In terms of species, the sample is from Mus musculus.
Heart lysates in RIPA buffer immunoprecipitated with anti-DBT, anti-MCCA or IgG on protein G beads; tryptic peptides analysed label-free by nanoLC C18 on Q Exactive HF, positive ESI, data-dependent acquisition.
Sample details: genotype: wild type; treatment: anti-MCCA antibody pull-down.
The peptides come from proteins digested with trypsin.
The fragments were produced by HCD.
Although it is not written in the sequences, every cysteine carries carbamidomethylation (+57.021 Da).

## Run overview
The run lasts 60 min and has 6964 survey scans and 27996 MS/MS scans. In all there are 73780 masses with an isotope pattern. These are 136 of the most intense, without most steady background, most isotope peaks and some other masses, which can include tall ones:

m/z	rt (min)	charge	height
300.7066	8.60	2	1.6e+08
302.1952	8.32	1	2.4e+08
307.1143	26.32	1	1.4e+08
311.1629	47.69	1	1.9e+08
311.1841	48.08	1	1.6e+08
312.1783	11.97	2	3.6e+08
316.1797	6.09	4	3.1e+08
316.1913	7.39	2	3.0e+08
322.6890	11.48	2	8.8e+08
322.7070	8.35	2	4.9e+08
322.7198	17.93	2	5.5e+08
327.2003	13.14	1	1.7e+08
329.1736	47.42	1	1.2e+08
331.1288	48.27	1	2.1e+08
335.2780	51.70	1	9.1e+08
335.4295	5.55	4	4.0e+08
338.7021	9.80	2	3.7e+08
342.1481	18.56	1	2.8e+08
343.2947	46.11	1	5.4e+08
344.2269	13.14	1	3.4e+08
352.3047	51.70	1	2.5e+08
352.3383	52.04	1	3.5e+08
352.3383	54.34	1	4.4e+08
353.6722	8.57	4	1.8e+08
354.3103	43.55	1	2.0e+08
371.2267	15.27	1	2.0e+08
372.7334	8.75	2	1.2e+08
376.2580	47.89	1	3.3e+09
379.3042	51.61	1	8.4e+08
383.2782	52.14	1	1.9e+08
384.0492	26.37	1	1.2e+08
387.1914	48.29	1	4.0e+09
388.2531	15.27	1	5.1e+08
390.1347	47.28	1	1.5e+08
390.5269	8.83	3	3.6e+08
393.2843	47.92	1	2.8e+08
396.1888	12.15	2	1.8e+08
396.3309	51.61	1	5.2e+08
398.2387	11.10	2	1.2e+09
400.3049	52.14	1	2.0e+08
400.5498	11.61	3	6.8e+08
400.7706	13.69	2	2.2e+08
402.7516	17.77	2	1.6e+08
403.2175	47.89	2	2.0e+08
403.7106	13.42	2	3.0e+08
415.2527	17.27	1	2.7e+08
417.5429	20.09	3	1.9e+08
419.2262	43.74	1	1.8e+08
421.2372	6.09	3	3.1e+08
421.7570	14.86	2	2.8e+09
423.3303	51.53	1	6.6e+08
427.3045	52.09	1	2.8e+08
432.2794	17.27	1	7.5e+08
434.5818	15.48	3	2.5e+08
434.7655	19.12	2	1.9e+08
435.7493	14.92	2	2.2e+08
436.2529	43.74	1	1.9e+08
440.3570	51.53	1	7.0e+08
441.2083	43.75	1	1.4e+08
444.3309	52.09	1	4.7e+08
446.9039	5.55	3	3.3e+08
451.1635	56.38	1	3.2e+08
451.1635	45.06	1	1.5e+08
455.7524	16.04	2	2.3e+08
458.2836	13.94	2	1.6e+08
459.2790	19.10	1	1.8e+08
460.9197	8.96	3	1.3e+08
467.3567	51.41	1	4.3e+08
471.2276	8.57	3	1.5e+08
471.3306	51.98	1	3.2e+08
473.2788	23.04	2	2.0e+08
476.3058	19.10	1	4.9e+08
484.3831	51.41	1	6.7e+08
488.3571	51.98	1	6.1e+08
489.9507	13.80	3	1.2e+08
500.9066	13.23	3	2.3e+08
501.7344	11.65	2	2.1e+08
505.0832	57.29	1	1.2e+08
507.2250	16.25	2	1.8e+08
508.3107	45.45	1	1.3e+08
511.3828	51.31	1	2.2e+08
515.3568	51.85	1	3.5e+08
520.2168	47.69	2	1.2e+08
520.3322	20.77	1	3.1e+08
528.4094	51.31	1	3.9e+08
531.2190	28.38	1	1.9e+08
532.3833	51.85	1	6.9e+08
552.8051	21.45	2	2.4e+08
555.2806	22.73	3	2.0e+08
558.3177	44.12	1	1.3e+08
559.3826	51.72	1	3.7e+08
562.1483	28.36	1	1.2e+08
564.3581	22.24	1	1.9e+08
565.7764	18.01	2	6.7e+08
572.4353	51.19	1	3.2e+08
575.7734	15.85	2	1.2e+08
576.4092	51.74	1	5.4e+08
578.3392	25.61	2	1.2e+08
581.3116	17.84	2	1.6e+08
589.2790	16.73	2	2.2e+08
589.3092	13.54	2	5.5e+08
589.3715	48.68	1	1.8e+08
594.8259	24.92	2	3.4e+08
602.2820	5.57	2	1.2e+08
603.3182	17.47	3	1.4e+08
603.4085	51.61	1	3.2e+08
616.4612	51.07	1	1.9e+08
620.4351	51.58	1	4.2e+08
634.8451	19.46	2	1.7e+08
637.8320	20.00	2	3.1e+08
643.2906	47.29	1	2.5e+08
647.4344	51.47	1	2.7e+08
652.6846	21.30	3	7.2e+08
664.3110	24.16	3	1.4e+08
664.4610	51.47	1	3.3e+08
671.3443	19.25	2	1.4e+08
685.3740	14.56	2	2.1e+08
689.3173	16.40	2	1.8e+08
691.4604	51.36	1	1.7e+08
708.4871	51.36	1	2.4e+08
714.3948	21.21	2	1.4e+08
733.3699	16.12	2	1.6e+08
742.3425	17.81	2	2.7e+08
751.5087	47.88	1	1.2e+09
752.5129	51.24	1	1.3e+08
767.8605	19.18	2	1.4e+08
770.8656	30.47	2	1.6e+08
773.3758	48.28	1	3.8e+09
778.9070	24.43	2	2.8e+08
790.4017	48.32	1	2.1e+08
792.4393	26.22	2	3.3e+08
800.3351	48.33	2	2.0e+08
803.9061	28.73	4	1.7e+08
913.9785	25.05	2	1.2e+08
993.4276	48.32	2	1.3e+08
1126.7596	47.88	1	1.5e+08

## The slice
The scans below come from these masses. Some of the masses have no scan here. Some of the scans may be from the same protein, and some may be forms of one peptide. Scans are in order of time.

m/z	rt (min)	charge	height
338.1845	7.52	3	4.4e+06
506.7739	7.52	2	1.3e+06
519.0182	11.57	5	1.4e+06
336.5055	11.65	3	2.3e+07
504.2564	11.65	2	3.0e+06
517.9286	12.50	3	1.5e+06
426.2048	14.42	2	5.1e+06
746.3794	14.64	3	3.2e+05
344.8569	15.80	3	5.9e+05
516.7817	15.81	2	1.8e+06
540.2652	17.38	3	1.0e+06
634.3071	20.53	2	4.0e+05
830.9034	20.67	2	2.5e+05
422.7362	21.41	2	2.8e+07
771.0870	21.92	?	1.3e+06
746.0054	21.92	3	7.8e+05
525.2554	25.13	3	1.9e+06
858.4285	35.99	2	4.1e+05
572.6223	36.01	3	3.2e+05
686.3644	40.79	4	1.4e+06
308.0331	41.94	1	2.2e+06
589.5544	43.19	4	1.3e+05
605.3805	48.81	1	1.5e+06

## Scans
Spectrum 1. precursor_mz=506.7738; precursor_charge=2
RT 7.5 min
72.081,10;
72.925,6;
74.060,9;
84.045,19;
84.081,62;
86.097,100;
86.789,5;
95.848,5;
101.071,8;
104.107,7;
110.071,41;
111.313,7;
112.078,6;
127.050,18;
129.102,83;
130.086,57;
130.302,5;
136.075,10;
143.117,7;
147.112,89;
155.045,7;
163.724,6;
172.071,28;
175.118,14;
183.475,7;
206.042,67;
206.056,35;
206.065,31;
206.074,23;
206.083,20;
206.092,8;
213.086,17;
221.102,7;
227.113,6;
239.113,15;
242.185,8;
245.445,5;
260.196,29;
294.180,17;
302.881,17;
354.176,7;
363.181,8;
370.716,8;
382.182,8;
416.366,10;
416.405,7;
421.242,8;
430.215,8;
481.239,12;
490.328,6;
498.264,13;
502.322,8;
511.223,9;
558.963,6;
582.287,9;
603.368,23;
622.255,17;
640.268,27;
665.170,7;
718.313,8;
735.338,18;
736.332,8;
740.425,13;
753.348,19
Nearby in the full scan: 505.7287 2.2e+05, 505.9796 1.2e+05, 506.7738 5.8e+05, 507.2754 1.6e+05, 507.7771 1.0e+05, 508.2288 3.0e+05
Match: GNTHTEILK
Conf.: almost certain
Protein: Alpha-1-antiproteinase (SERPINA1, P34955, Bos taurus), a common contaminant
Matched peaks:
- y1, 147.112
- y2, 260.196
- y4, 502.322
- y5, 603.368
- y6, 740.425
- y6++, 370.716
- y7++, 421.242
- b2, 172.071
- b5, 511.223
- b6, 640.268
- b7, 753.348
- y1-H2O, 129.102
- y1-NH3, 130.086
- y2-H2O, 242.185
- b2-NH3, 155.045
- b6-H2O, 622.255
- b7-H2O, 735.338
- precursor-NH3++, 498.264
- int TH-H2O, 221.102
- int TH, 239.113
- int HTEI, 481.239
- immonium T, 74.060
- immonium E-H2O, 84.045
- immonium K-NH3, 84.081
- immonium L/I, 86.097
- immonium H, 110.071

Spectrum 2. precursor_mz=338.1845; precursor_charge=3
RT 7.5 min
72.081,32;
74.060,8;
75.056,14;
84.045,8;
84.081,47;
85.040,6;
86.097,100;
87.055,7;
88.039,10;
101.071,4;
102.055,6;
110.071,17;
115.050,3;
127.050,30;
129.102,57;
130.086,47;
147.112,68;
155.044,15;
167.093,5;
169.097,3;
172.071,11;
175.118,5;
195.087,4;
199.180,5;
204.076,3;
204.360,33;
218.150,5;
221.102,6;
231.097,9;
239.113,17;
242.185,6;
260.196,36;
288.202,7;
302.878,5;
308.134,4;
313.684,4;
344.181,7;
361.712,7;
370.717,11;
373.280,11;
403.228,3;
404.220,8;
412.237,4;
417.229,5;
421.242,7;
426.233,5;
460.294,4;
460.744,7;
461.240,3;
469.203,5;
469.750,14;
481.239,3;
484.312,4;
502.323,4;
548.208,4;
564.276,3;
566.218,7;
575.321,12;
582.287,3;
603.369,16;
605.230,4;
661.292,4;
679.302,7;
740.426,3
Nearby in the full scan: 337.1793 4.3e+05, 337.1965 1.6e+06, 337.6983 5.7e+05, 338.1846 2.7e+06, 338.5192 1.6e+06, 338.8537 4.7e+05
Same neutral mass as scan 1, in a different charge state and at about the same time. Recurring here: scan 1's b2, y1, y2, y4, y5, y6, y6++ and y7++.
Match: GNTHTEILK
Conf.: almost certain
Protein: Alpha-1-antiproteinase (SERPINA1, P34955, Bos taurus), a common contaminant
Matched peaks:
- y1, 147.112
- y1++, 74.060
- y2, 260.196
- y3, 373.280
- y4, 502.323
- y5, 603.369
- y6, 740.426
- y6++, 370.717
- y7++, 421.242
- b2, 172.071
- y1-H2O, 129.102
- y1-NH3, 130.086
- y2-H2O, 242.185
- y4-H2O, 484.312
- y6-H2O++, 361.712
- y7-H2O++, 412.237
- y8-NH3++, 469.750
- b2-NH3, 155.044
- int TH-H2O, 221.102
- int TE, 231.097
- int TH, 239.113
- int TEI, 344.181
- int THTE, 469.203
- int HTEI, 481.239
- immonium E-H2O, 84.045
- immonium K-NH3, 84.081
- immonium L/I, 86.097
- immonium N, 87.055
- immonium E, 102.055
- immonium H, 110.071

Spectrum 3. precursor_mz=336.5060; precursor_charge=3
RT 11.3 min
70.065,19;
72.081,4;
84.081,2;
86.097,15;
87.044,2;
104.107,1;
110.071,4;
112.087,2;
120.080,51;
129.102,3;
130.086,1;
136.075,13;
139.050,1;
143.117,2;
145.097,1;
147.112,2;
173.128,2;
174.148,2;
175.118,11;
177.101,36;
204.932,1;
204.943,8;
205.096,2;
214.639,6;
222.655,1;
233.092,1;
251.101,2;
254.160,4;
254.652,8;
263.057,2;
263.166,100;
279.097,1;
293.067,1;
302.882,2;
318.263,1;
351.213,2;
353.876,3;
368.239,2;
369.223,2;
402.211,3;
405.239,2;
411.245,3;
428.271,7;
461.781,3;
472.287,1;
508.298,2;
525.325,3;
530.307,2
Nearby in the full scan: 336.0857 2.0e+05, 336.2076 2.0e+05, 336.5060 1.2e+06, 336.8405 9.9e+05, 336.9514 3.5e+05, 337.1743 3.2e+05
Match: GFYDPPRR
Conf.: highly likely
Protein: Heterogeneous nuclear ribonucleoprotein H3 (Hnrnph3, D3Z3N4)
Matched peaks:
- y1, 175.118
- y3, 428.271
- y3++, 214.639
- y4, 525.325
- y4++, 263.166
- y6++, 402.211
- b2, 205.096
- y3-NH3, 411.245
- y4-NH3, 508.298
- y4-NH3++, 254.652
- a2, 177.101
- int YD-CO, 251.101
- int PR, 254.160
- int YD, 279.097
- int PPR, 351.213
- immonium P, 70.065
- immonium R-NH3, 112.087
- immonium F, 120.080
- immonium Y, 136.075

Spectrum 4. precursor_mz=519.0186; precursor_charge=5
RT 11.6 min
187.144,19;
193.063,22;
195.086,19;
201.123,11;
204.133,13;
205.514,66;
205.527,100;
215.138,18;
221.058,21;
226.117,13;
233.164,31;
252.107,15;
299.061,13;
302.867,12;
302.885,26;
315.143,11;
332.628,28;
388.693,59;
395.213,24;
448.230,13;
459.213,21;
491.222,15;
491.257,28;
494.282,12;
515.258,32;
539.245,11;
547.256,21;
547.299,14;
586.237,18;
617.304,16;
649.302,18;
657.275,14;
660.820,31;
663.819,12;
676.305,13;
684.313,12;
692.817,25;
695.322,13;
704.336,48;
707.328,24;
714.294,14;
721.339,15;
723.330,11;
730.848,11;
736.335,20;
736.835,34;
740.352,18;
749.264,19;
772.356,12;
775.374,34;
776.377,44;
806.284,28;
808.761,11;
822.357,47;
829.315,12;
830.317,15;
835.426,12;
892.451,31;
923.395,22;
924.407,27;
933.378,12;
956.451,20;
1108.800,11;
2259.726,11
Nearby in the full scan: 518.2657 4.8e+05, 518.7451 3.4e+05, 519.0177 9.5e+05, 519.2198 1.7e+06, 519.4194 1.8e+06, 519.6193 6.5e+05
Match: GM[+31.9898]GGHGYGGAGDASSGFHGGHFVHM[+15.9949]R
Conf.: about even
Protein: Heterogeneous nuclear ribonucleoprotein H3 (Hnrnph3, D3Z3N4), if the peptide is right
Matched peaks:
- y3, 459.213
- y8, 956.451
- y9++, 547.256
- y11++, 649.302
- y12++, 692.817
- y13++, 736.335
- y13+++, 491.222
- b2, 221.058
- b8, 749.264
- b9, 806.284
- y3-CH4SO, 395.213
- y4-CH4SO, 494.282
- y7-CH4SO, 835.426
- y8-CH4SO, 892.451
- y9-CH4SO++, 515.258
- y11-CH4SO++, 617.304
- y12-CH4SO++, 660.820
- y13-CH4SO++, 704.336
- a2, 193.063
- y13++ isotope, 736.835

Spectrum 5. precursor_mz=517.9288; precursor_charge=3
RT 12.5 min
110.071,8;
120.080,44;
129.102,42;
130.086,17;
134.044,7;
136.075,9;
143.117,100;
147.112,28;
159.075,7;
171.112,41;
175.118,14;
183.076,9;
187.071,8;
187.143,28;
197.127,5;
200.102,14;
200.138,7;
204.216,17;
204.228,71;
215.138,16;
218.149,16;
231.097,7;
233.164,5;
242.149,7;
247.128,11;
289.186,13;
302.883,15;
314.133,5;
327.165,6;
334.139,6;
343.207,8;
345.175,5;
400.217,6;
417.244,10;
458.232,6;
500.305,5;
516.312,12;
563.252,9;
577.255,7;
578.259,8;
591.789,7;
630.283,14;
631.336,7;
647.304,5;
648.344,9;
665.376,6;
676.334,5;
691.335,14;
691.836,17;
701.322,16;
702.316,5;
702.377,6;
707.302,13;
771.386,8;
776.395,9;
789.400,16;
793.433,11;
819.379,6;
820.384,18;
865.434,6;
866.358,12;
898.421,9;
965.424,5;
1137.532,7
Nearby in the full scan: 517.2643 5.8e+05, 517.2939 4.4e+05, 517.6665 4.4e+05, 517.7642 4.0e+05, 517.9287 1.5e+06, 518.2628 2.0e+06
Match: no reliable match

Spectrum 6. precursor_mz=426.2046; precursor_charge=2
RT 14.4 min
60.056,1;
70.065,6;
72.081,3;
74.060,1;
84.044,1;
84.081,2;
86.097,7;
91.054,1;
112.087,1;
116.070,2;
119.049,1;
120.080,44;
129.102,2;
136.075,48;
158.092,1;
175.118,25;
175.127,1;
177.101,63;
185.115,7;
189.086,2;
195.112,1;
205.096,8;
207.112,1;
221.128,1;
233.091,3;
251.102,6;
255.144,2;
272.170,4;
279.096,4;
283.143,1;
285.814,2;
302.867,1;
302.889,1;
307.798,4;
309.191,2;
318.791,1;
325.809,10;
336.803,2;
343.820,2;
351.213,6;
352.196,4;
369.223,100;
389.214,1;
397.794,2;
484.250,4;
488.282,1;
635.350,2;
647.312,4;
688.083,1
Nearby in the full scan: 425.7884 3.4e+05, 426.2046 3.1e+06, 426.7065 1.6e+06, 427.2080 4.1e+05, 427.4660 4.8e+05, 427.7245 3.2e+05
Compared with scan 3, this peptide measures about 156.10 Da lighter. Recurring here: scan 3's b2 and y1. Moved by the same mass: scan 3's y3 to 272.170 (y2 here), y4 to 369.223 (y3 here).
Match: GFYDPPR
Conf.: almost certain
Protein: Heterogeneous nuclear ribonucleoprotein H3 (Hnrnph3, D3Z3N4)
Matched peaks:
- y1, 175.118
- y2, 272.170
- y3, 369.223
- y4, 484.250
- y5, 647.312
- b2, 205.096
- y1-NH3, 158.092
- y2-NH3, 255.144
- y3-H2O, 351.213
- y3-NH3, 352.196
- a2, 177.101
- int PP, 195.112
- int YD-CO, 251.102
- int YD, 279.096
- immonium P, 70.065
- immonium R-NH3, 112.087
- immonium F, 120.080
- immonium Y, 136.075

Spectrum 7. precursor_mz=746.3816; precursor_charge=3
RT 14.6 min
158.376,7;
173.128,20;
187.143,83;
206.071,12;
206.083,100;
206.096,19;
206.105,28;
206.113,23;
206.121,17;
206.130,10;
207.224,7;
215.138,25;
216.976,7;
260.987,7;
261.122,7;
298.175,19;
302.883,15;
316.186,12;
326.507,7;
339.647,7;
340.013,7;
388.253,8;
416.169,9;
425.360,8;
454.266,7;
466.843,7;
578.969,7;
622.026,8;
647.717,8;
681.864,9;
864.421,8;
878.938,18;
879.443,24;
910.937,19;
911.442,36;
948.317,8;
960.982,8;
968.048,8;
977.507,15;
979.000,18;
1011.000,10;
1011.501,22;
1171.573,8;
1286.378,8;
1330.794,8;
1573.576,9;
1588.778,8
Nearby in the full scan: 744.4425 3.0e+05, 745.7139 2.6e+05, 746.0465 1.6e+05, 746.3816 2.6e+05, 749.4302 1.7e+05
Match: TITVRGTIEACANAEIEIM[+15.9949]K at M+1
Conf.: about even
Protein: Insulin-like growth factor 2 mRNA-binding protein 2 (Igf2bp2, Q5SF07), if the peptide is right
Matched peaks:
- y16++, 911.442
- y17++, 960.982
- y18++, 1011.501
- b2, 215.138
- b3, 316.186
- y16-CH4SO++, 879.443
- b3-H2O, 298.175
- a2, 187.143

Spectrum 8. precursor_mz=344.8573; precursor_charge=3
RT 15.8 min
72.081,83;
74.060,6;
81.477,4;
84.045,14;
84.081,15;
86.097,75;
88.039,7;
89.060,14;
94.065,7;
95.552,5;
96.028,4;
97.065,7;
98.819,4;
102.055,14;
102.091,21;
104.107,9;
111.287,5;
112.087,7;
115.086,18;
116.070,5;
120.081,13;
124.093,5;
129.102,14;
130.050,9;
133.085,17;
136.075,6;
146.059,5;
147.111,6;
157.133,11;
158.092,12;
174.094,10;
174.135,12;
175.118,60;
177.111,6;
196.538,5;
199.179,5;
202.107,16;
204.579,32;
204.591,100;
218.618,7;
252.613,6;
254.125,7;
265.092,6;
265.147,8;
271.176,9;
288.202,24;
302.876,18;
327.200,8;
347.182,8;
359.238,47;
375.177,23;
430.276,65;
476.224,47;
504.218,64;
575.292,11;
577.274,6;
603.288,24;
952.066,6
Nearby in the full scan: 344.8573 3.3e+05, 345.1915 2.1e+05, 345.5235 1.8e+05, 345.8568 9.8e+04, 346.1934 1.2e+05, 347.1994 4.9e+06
Match: RW[+31.9898]EVAALR
Conf.: highly likely
Protein: Cytochrome b-c1 complex subunit 2, mitochondrial (Uqcrc2, Q9DB77)
Matched peaks:
- y1, 175.118
- y2, 288.202
- y3, 359.238
- y4, 430.276
- b2, 375.177
- b3, 504.218
- b3++, 252.613
- b4, 603.288
- y1-NH3, 158.092
- y2-NH3, 271.176
- a2, 347.182
- a3, 476.224
- a4, 575.292
- immonium V, 72.081
- immonium E-H2O, 84.045
- immonium L/I, 86.097
- immonium E, 102.055
- immonium R-NH3, 112.087

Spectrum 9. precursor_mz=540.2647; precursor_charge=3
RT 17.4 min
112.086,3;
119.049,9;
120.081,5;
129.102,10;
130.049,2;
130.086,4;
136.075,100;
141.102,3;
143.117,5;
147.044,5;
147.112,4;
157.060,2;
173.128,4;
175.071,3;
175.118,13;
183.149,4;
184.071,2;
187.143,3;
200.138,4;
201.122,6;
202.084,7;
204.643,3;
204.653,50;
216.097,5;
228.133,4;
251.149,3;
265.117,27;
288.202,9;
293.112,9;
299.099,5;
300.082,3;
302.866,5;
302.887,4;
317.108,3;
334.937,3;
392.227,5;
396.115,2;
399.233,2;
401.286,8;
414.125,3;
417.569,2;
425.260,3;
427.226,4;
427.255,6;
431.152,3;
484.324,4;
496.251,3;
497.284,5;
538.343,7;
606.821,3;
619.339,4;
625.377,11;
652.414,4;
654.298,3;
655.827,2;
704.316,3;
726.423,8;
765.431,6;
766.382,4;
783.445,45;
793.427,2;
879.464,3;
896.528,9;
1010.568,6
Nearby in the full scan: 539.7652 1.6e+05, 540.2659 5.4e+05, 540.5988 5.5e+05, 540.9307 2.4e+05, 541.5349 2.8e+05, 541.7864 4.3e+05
Match: YEDSNNLGTSHLLR
Conf.: almost certain
Protein: Cytochrome b-c1 complex subunit 2, mitochondrial (Uqcrc2, Q9DB77)
Matched peaks:
- y1, 175.118
- y2, 288.202
- y3, 401.286
- y4, 538.343
- y5, 625.377
- y6, 726.423
- y7, 783.445
- y7++, 392.227
- y8, 896.528
- y9, 1010.568
- b2, 293.112
- y7-H2O, 765.431
- a2, 265.117
- int NL-CO, 200.138
- int NL, 228.133
- int HL, 251.149
- int DSN-H2O, 299.099
- int DSN, 317.108
- int DSNN, 431.152
- immonium R-NH3, 112.086
- immonium Y, 136.075

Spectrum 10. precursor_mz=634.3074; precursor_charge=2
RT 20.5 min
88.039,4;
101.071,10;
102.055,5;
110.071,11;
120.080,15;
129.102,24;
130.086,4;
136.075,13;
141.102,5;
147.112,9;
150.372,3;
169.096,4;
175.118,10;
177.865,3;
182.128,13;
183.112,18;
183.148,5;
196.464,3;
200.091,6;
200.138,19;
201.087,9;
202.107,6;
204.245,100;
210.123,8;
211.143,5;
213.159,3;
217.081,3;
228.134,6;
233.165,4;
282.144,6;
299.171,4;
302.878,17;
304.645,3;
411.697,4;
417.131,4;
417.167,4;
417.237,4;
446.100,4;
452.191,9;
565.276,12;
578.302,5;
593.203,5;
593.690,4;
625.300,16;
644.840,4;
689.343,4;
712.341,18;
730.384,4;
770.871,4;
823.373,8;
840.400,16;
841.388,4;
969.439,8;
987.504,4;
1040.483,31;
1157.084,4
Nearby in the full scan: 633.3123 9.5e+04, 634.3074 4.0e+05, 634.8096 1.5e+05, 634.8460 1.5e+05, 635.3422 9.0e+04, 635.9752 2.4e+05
Match: QVAEQFLNM[+31.9898]R
Conf.: highly likely
Protein: Cytochrome b-c1 complex subunit 2, mitochondrial (Uqcrc2, Q9DB77)
Matched peaks:
- y1, 175.118
- y3, 452.191
- y4, 565.276
- y5, 712.341
- y6, 840.400
- y7, 969.439
- y8, 1040.483
- b2, 228.134
- b3, 299.171
- y6-NH3, 823.373
- b2-H2O, 210.123
- b3-NH3, 282.144
- a1, 101.071
- a2, 200.138
- precursor-H2O++, 625.300
- immonium E, 102.055
- immonium F, 120.080

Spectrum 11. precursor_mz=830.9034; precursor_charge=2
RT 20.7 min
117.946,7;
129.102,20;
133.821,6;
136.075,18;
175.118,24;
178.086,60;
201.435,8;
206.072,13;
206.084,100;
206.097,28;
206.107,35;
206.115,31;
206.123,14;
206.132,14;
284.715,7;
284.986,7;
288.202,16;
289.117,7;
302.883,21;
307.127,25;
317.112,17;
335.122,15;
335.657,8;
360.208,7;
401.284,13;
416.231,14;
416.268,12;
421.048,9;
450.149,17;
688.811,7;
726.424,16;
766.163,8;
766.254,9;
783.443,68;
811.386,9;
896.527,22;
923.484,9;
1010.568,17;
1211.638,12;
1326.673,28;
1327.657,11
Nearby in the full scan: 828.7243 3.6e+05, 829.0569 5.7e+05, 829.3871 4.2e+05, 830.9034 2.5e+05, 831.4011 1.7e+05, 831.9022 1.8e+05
Against scan 9, the neutral mass is about 42.02 Da heavier. The peaks in common include that scan's y1, y2, y3, y6, y7, y8 and y9. Moved by the same mass: that scan's b2 to 335.122.
Match: [+42.0106]-YEDSNNLGTSHLLR
Conf.: highly likely
Protein: Cytochrome b-c1 complex subunit 2, mitochondrial (Uqcrc2, Q9DB77)
Matched peaks:
- y1, 175.118
- y2, 288.202
- y3, 401.284
- y6, 726.424
- y7, 783.443
- y8, 896.527
- y9, 1010.568
- y11, 1211.638
- y12, 1326.673
- b2, 335.122
- b3, 450.149
- b2-H2O, 317.112
- a1, 178.086
- a2, 307.127
- immonium Y, 136.075

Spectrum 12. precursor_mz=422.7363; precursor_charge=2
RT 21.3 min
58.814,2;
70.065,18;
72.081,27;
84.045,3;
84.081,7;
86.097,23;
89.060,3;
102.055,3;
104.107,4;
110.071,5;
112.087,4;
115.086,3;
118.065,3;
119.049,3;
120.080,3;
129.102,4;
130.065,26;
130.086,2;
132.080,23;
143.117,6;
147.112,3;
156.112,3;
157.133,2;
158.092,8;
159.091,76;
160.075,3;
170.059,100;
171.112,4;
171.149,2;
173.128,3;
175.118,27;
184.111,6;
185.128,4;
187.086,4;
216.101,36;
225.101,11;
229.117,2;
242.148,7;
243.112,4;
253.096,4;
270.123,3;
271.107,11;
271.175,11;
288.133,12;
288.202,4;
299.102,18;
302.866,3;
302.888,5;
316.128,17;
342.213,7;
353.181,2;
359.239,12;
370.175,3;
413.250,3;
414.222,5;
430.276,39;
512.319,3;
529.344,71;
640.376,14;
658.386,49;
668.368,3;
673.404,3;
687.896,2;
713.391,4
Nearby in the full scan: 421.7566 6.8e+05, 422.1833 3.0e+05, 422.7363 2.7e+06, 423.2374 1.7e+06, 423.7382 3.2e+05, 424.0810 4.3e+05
Against scan 8, this peptide measures about 188.09 Da lighter. Recurring here: that scan's y1, y2, y3 and y4. Moved by the same mass: that scan's b3 to 316.128 (b2 here).
Match: WEVAALR
Conf.: almost certain
Protein: Cytochrome b-c1 complex subunit 2, mitochondrial (Uqcrc2, Q9DB77)
Matched peaks:
- y1, 175.118
- y2, 288.202
- y3, 359.239
- y4, 430.276
- y5, 529.344
- y6, 658.386
- b2, 316.128
- y1-NH3, 158.092
- y2-NH3, 271.175
- y3-NH3, 342.213
- y4-NH3, 413.250
- y5-NH3, 512.319
- y6-H2O, 640.376
- a2, 288.133
- precursor-NH3++, 414.222
- int VA-CO, 143.117
- int AL-CO, 157.133
- int VA, 171.112
- int AL, 185.128
- int EV, 229.117
- int VAA, 242.148
- immonium V, 72.081
- immonium E-H2O, 84.045
- immonium L/I, 86.097
- immonium E, 102.055
- immonium R-NH3, 112.087
- immonium W, 159.091

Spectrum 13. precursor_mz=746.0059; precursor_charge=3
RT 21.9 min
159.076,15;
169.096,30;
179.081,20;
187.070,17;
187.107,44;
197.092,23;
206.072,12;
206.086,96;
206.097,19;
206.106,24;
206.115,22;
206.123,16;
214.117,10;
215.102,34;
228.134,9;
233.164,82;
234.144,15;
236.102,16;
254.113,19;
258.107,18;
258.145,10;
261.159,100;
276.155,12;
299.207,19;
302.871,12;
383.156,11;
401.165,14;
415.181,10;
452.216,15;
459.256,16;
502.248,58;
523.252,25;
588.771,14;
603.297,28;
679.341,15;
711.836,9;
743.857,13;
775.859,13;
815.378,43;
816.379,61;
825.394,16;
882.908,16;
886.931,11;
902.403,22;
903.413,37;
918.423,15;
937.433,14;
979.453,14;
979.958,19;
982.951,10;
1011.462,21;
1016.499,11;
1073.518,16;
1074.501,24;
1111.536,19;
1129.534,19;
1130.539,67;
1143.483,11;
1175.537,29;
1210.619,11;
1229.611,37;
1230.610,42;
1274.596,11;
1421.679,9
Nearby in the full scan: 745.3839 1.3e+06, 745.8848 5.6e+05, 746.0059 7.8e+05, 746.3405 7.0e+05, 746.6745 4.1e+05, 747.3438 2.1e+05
Match: [+42.0106]-ATGEADVEFVTHEDAVAAM[+15.9949]SK
Conf.: more likely than not
Protein: Heterogeneous nuclear ribonucleoprotein H3 (Hnrnph3, D3Z3N4), if the peptide is right
Matched peaks:
- y2, 234.144
- y4, 452.216
- y5, 523.252
- y9, 937.433
- y10, 1074.501
- y11, 1175.537
- y12, 1274.596
- y13, 1421.679
- y14++, 775.859
- y15++, 825.394
- y16++, 882.908
- y17++, 918.423
- y18++, 982.951
- y19++, 1011.462
- b2, 215.102
- b4, 401.165
- y5-CH4SO, 459.256
- y11-CH4SO, 1111.536
- y14-CH4SO++, 743.857
- y15-H2O++, 816.379
- y19-CH4SO++, 979.453
- b2-H2O, 197.092
- b3-H2O, 254.113
- b4-H2O, 383.156
- a2, 187.107
- int GEA, 258.107
- int EADV, 415.181
- y19-CH4SO++ isotope, 979.958

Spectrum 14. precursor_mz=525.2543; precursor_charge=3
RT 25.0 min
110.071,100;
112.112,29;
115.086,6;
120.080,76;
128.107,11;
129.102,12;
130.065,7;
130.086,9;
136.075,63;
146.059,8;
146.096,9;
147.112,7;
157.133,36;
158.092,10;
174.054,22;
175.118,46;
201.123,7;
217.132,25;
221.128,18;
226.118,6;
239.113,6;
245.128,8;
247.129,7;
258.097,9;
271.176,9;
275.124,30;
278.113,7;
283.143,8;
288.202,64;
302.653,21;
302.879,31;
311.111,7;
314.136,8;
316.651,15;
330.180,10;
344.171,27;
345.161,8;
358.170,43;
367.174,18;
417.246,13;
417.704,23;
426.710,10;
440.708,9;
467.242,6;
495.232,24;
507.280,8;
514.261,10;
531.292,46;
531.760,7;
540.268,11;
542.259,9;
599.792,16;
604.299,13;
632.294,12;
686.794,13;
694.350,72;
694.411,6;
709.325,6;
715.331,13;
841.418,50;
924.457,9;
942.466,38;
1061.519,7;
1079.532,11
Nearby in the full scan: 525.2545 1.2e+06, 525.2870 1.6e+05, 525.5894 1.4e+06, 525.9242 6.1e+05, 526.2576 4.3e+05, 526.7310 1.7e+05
Match: IW[+31.9898]YHTFYNELR
Conf.: highly likely
Protein: Beta-actin-like protein 2 (Actbl2, Q8BFZ3)
Matched peaks:
- y1, 175.118
- y2, 288.202
- y3, 417.246
- y4, 531.292
- y5, 694.350
- y6, 841.418
- y7, 942.466
- y8, 1079.532
- y8++, 540.268
- b3, 495.232
- b4, 632.294
- b4++, 316.651
- b5++, 367.174
- b6++, 440.708
- y1-NH3, 158.092
- y2-NH3, 271.176
- y4-NH3, 514.261
- y7-H2O, 924.457
- y8-H2O, 1061.519
- y8-NH3++, 531.760
- b5-H2O, 715.331
- b5-H2O++, 358.170
- int HT, 239.113
- int YN, 278.113
- immonium H, 110.071
- immonium F, 120.080
- immonium Y, 136.075

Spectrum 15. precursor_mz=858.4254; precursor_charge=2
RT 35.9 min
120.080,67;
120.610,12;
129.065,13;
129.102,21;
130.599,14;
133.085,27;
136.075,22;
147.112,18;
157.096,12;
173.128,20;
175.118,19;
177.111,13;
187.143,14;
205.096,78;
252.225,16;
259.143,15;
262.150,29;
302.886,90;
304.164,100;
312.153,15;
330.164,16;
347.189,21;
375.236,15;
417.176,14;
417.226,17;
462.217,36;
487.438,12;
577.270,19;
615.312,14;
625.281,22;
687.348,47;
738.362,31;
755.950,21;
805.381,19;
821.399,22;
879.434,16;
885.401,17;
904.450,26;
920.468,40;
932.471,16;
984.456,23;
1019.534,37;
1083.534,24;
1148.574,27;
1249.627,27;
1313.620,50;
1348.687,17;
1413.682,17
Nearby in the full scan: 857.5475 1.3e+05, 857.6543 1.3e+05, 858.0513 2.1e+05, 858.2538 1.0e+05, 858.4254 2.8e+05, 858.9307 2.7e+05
Match: FGVVTEVVM[+15.9949]IYDAEK
Conf.: highly likely
Protein: DAZ-associated protein 1 (Dazap1, Q9JII5)
Matched peaks:
- y1, 147.112
- y3, 347.189
- y4, 462.217
- y5, 625.281
- y6, 738.362
- y7, 885.401
- y8, 984.456
- y9, 1083.534
- y11, 1313.620
- b2, 205.096
- b3, 304.164
- y1-H2O, 129.102
- y3-NH3, 330.164
- y7-CH4SO, 821.399
- y8-CH4SO, 920.468
- y9-CH4SO, 1019.534
- y10-CH4SO, 1148.574
- y11-CH4SO, 1249.627
- y12-CH4SO, 1348.687
- b6-H2O, 615.312
- int GV, 157.096
- immonium F, 120.080
- immonium Y, 136.075

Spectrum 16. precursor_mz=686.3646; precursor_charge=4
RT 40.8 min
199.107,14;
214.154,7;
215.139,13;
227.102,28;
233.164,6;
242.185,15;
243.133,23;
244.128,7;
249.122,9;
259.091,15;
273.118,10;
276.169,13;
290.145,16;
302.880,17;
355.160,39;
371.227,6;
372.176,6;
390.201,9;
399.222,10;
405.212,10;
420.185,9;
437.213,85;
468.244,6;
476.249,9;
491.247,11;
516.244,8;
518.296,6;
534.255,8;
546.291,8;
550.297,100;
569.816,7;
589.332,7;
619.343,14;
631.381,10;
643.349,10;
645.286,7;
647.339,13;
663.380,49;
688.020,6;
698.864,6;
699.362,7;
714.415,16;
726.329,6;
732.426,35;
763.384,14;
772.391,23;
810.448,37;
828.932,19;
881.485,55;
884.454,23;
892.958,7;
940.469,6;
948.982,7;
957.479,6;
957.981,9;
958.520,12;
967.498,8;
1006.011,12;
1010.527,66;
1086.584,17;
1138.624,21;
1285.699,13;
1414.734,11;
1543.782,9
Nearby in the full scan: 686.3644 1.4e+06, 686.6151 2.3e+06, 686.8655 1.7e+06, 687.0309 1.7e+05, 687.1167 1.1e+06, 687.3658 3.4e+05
Match: IKIEFTPEQIEEFKEAFLLFDR
Conf.: almost certain
Protein: Myosin light chain 3 (Myl3, P09542)
Matched peaks:
- y2, 290.145
- y3, 437.213
- y4, 550.297
- y5, 663.380
- y6, 810.448
- y7, 881.485
- y8, 1010.527
- y9, 1138.624
- y9++, 569.816
- y10, 1285.699
- y10++, 643.349
- y11, 1414.734
- y12, 1543.782
- y12++, 772.391
- y13++, 828.932
- y14++, 892.958
- y15++, 957.479
- y16++, 1006.011
- b2, 242.185
- b5, 631.381
- b6, 732.426
- b8, 958.520
- b9, 1086.584
- y2-NH3, 273.118
- y3-NH3, 420.185
- y11-H2O++, 698.864
- y11-NH3++, 699.362
- y12-H2O++, 763.384
- y14-NH3++, 884.454
- b6-H2O, 714.415
- int TP, 199.107
- int IE-CO, 215.139
- int PE, 227.102
- int IE, 243.133
- int FT, 249.122
- int EE, 259.091
- int FK, 276.169
- int PEQ, 355.160
- int KIE, 371.227
- int IEE, 372.176
- int IEF, 390.201
- int EFK, 405.212
- int PEQI, 468.244
- int FKEA, 476.249
- int IEFT, 491.247
- int KIEF, 518.296
- int EEFK, 534.255
- int PEQIEE, 726.329
- y15++ isotope, 957.981

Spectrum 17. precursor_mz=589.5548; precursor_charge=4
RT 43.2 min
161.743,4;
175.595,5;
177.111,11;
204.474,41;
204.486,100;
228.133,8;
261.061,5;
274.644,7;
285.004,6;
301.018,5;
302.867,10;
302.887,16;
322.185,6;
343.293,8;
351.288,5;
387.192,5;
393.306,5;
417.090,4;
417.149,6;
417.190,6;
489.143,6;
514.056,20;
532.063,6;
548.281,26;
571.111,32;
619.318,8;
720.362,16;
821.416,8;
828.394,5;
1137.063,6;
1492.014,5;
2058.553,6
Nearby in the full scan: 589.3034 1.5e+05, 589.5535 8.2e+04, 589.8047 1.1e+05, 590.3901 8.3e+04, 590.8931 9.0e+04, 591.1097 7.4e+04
Match: SDIEILM[+15.9949]EFLLNVTTAPEFR at M+1
Conf.: highly likely
Protein: Cytochrome b-c1 complex subunit 2, mitochondrial (Uqcrc2, Q9DB77)
Matched peaks:
- y2, 322.185
- y4, 548.281
- y4++, 274.644
- y5, 619.318
- y6, 720.362
- y7, 821.416

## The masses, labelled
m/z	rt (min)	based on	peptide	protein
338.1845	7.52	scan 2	GNTHTEILK	SERPINA1 of Bos taurus, a contaminant
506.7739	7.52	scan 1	GNTHTEILK	SERPINA1 of Bos taurus, a contaminant
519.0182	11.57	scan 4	GM[+31.9898]GGHGYGGAGDASSGFHGGHFVHM[+15.9949]R (only a guess)	Hnrnph3, if the peptide is right
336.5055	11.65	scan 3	GFYDPPRR	Hnrnph3
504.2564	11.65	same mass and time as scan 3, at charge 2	GFYDPPRR	Hnrnph3
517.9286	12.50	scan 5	unknown	-
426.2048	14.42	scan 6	GFYDPPR	Hnrnph3
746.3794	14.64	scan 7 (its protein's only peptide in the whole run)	TITVRGTIEACANAEIEIM[+15.9949]K at M+1 (uncertain)	Igf2bp2, if the peptide is right (rests on one peptide)
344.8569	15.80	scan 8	RW[+31.9898]EVAALR	Uqcrc2
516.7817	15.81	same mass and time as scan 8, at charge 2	RW[+31.9898]EVAALR	Uqcrc2
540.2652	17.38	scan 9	YEDSNNLGTSHLLR	Uqcrc2
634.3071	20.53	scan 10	QVAEQFLNM[+31.9898]R	Uqcrc2
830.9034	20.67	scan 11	[+42.0106]-YEDSNNLGTSHLLR	Uqcrc2
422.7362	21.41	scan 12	WEVAALR	Uqcrc2
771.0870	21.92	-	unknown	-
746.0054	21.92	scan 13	[+42.0106]-ATGEADVEFVTHEDAVAAM[+15.9949]SK (uncertain)	Hnrnph3, if the peptide is right
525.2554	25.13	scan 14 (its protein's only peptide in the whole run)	IW[+31.9898]YHTFYNELR	Actbl2 (rests on one peptide)
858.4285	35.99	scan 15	FGVVTEVVM[+15.9949]IYDAEK	Dazap1
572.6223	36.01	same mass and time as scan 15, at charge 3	FGVVTEVVM[+15.9949]IYDAEK	Dazap1
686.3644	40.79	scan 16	IKIEFTPEQIEEFKEAFLLFDR	Myl3
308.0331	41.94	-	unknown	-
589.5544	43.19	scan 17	SDIEILM[+15.9949]EFLLNVTTAPEFR at M+1	Uqcrc2
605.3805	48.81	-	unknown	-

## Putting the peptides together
- Scans 3 and 6: 2 peptides of Heterogeneous nuclear ribonucleoprotein H3 (Hnrnph3, D3Z3N4). These scans cover residues 98-105 of its 346 residues. Scans 4 and 13 may belong here too.
- Scans 8, 9, 10, 11, 12 and 17: 5 peptides of Cytochrome b-c1 complex subunit 2, mitochondrial (Uqcrc2, Q9DB77). These scans cover residues 71-84, 128-155 and 232-241 of its 453 residues.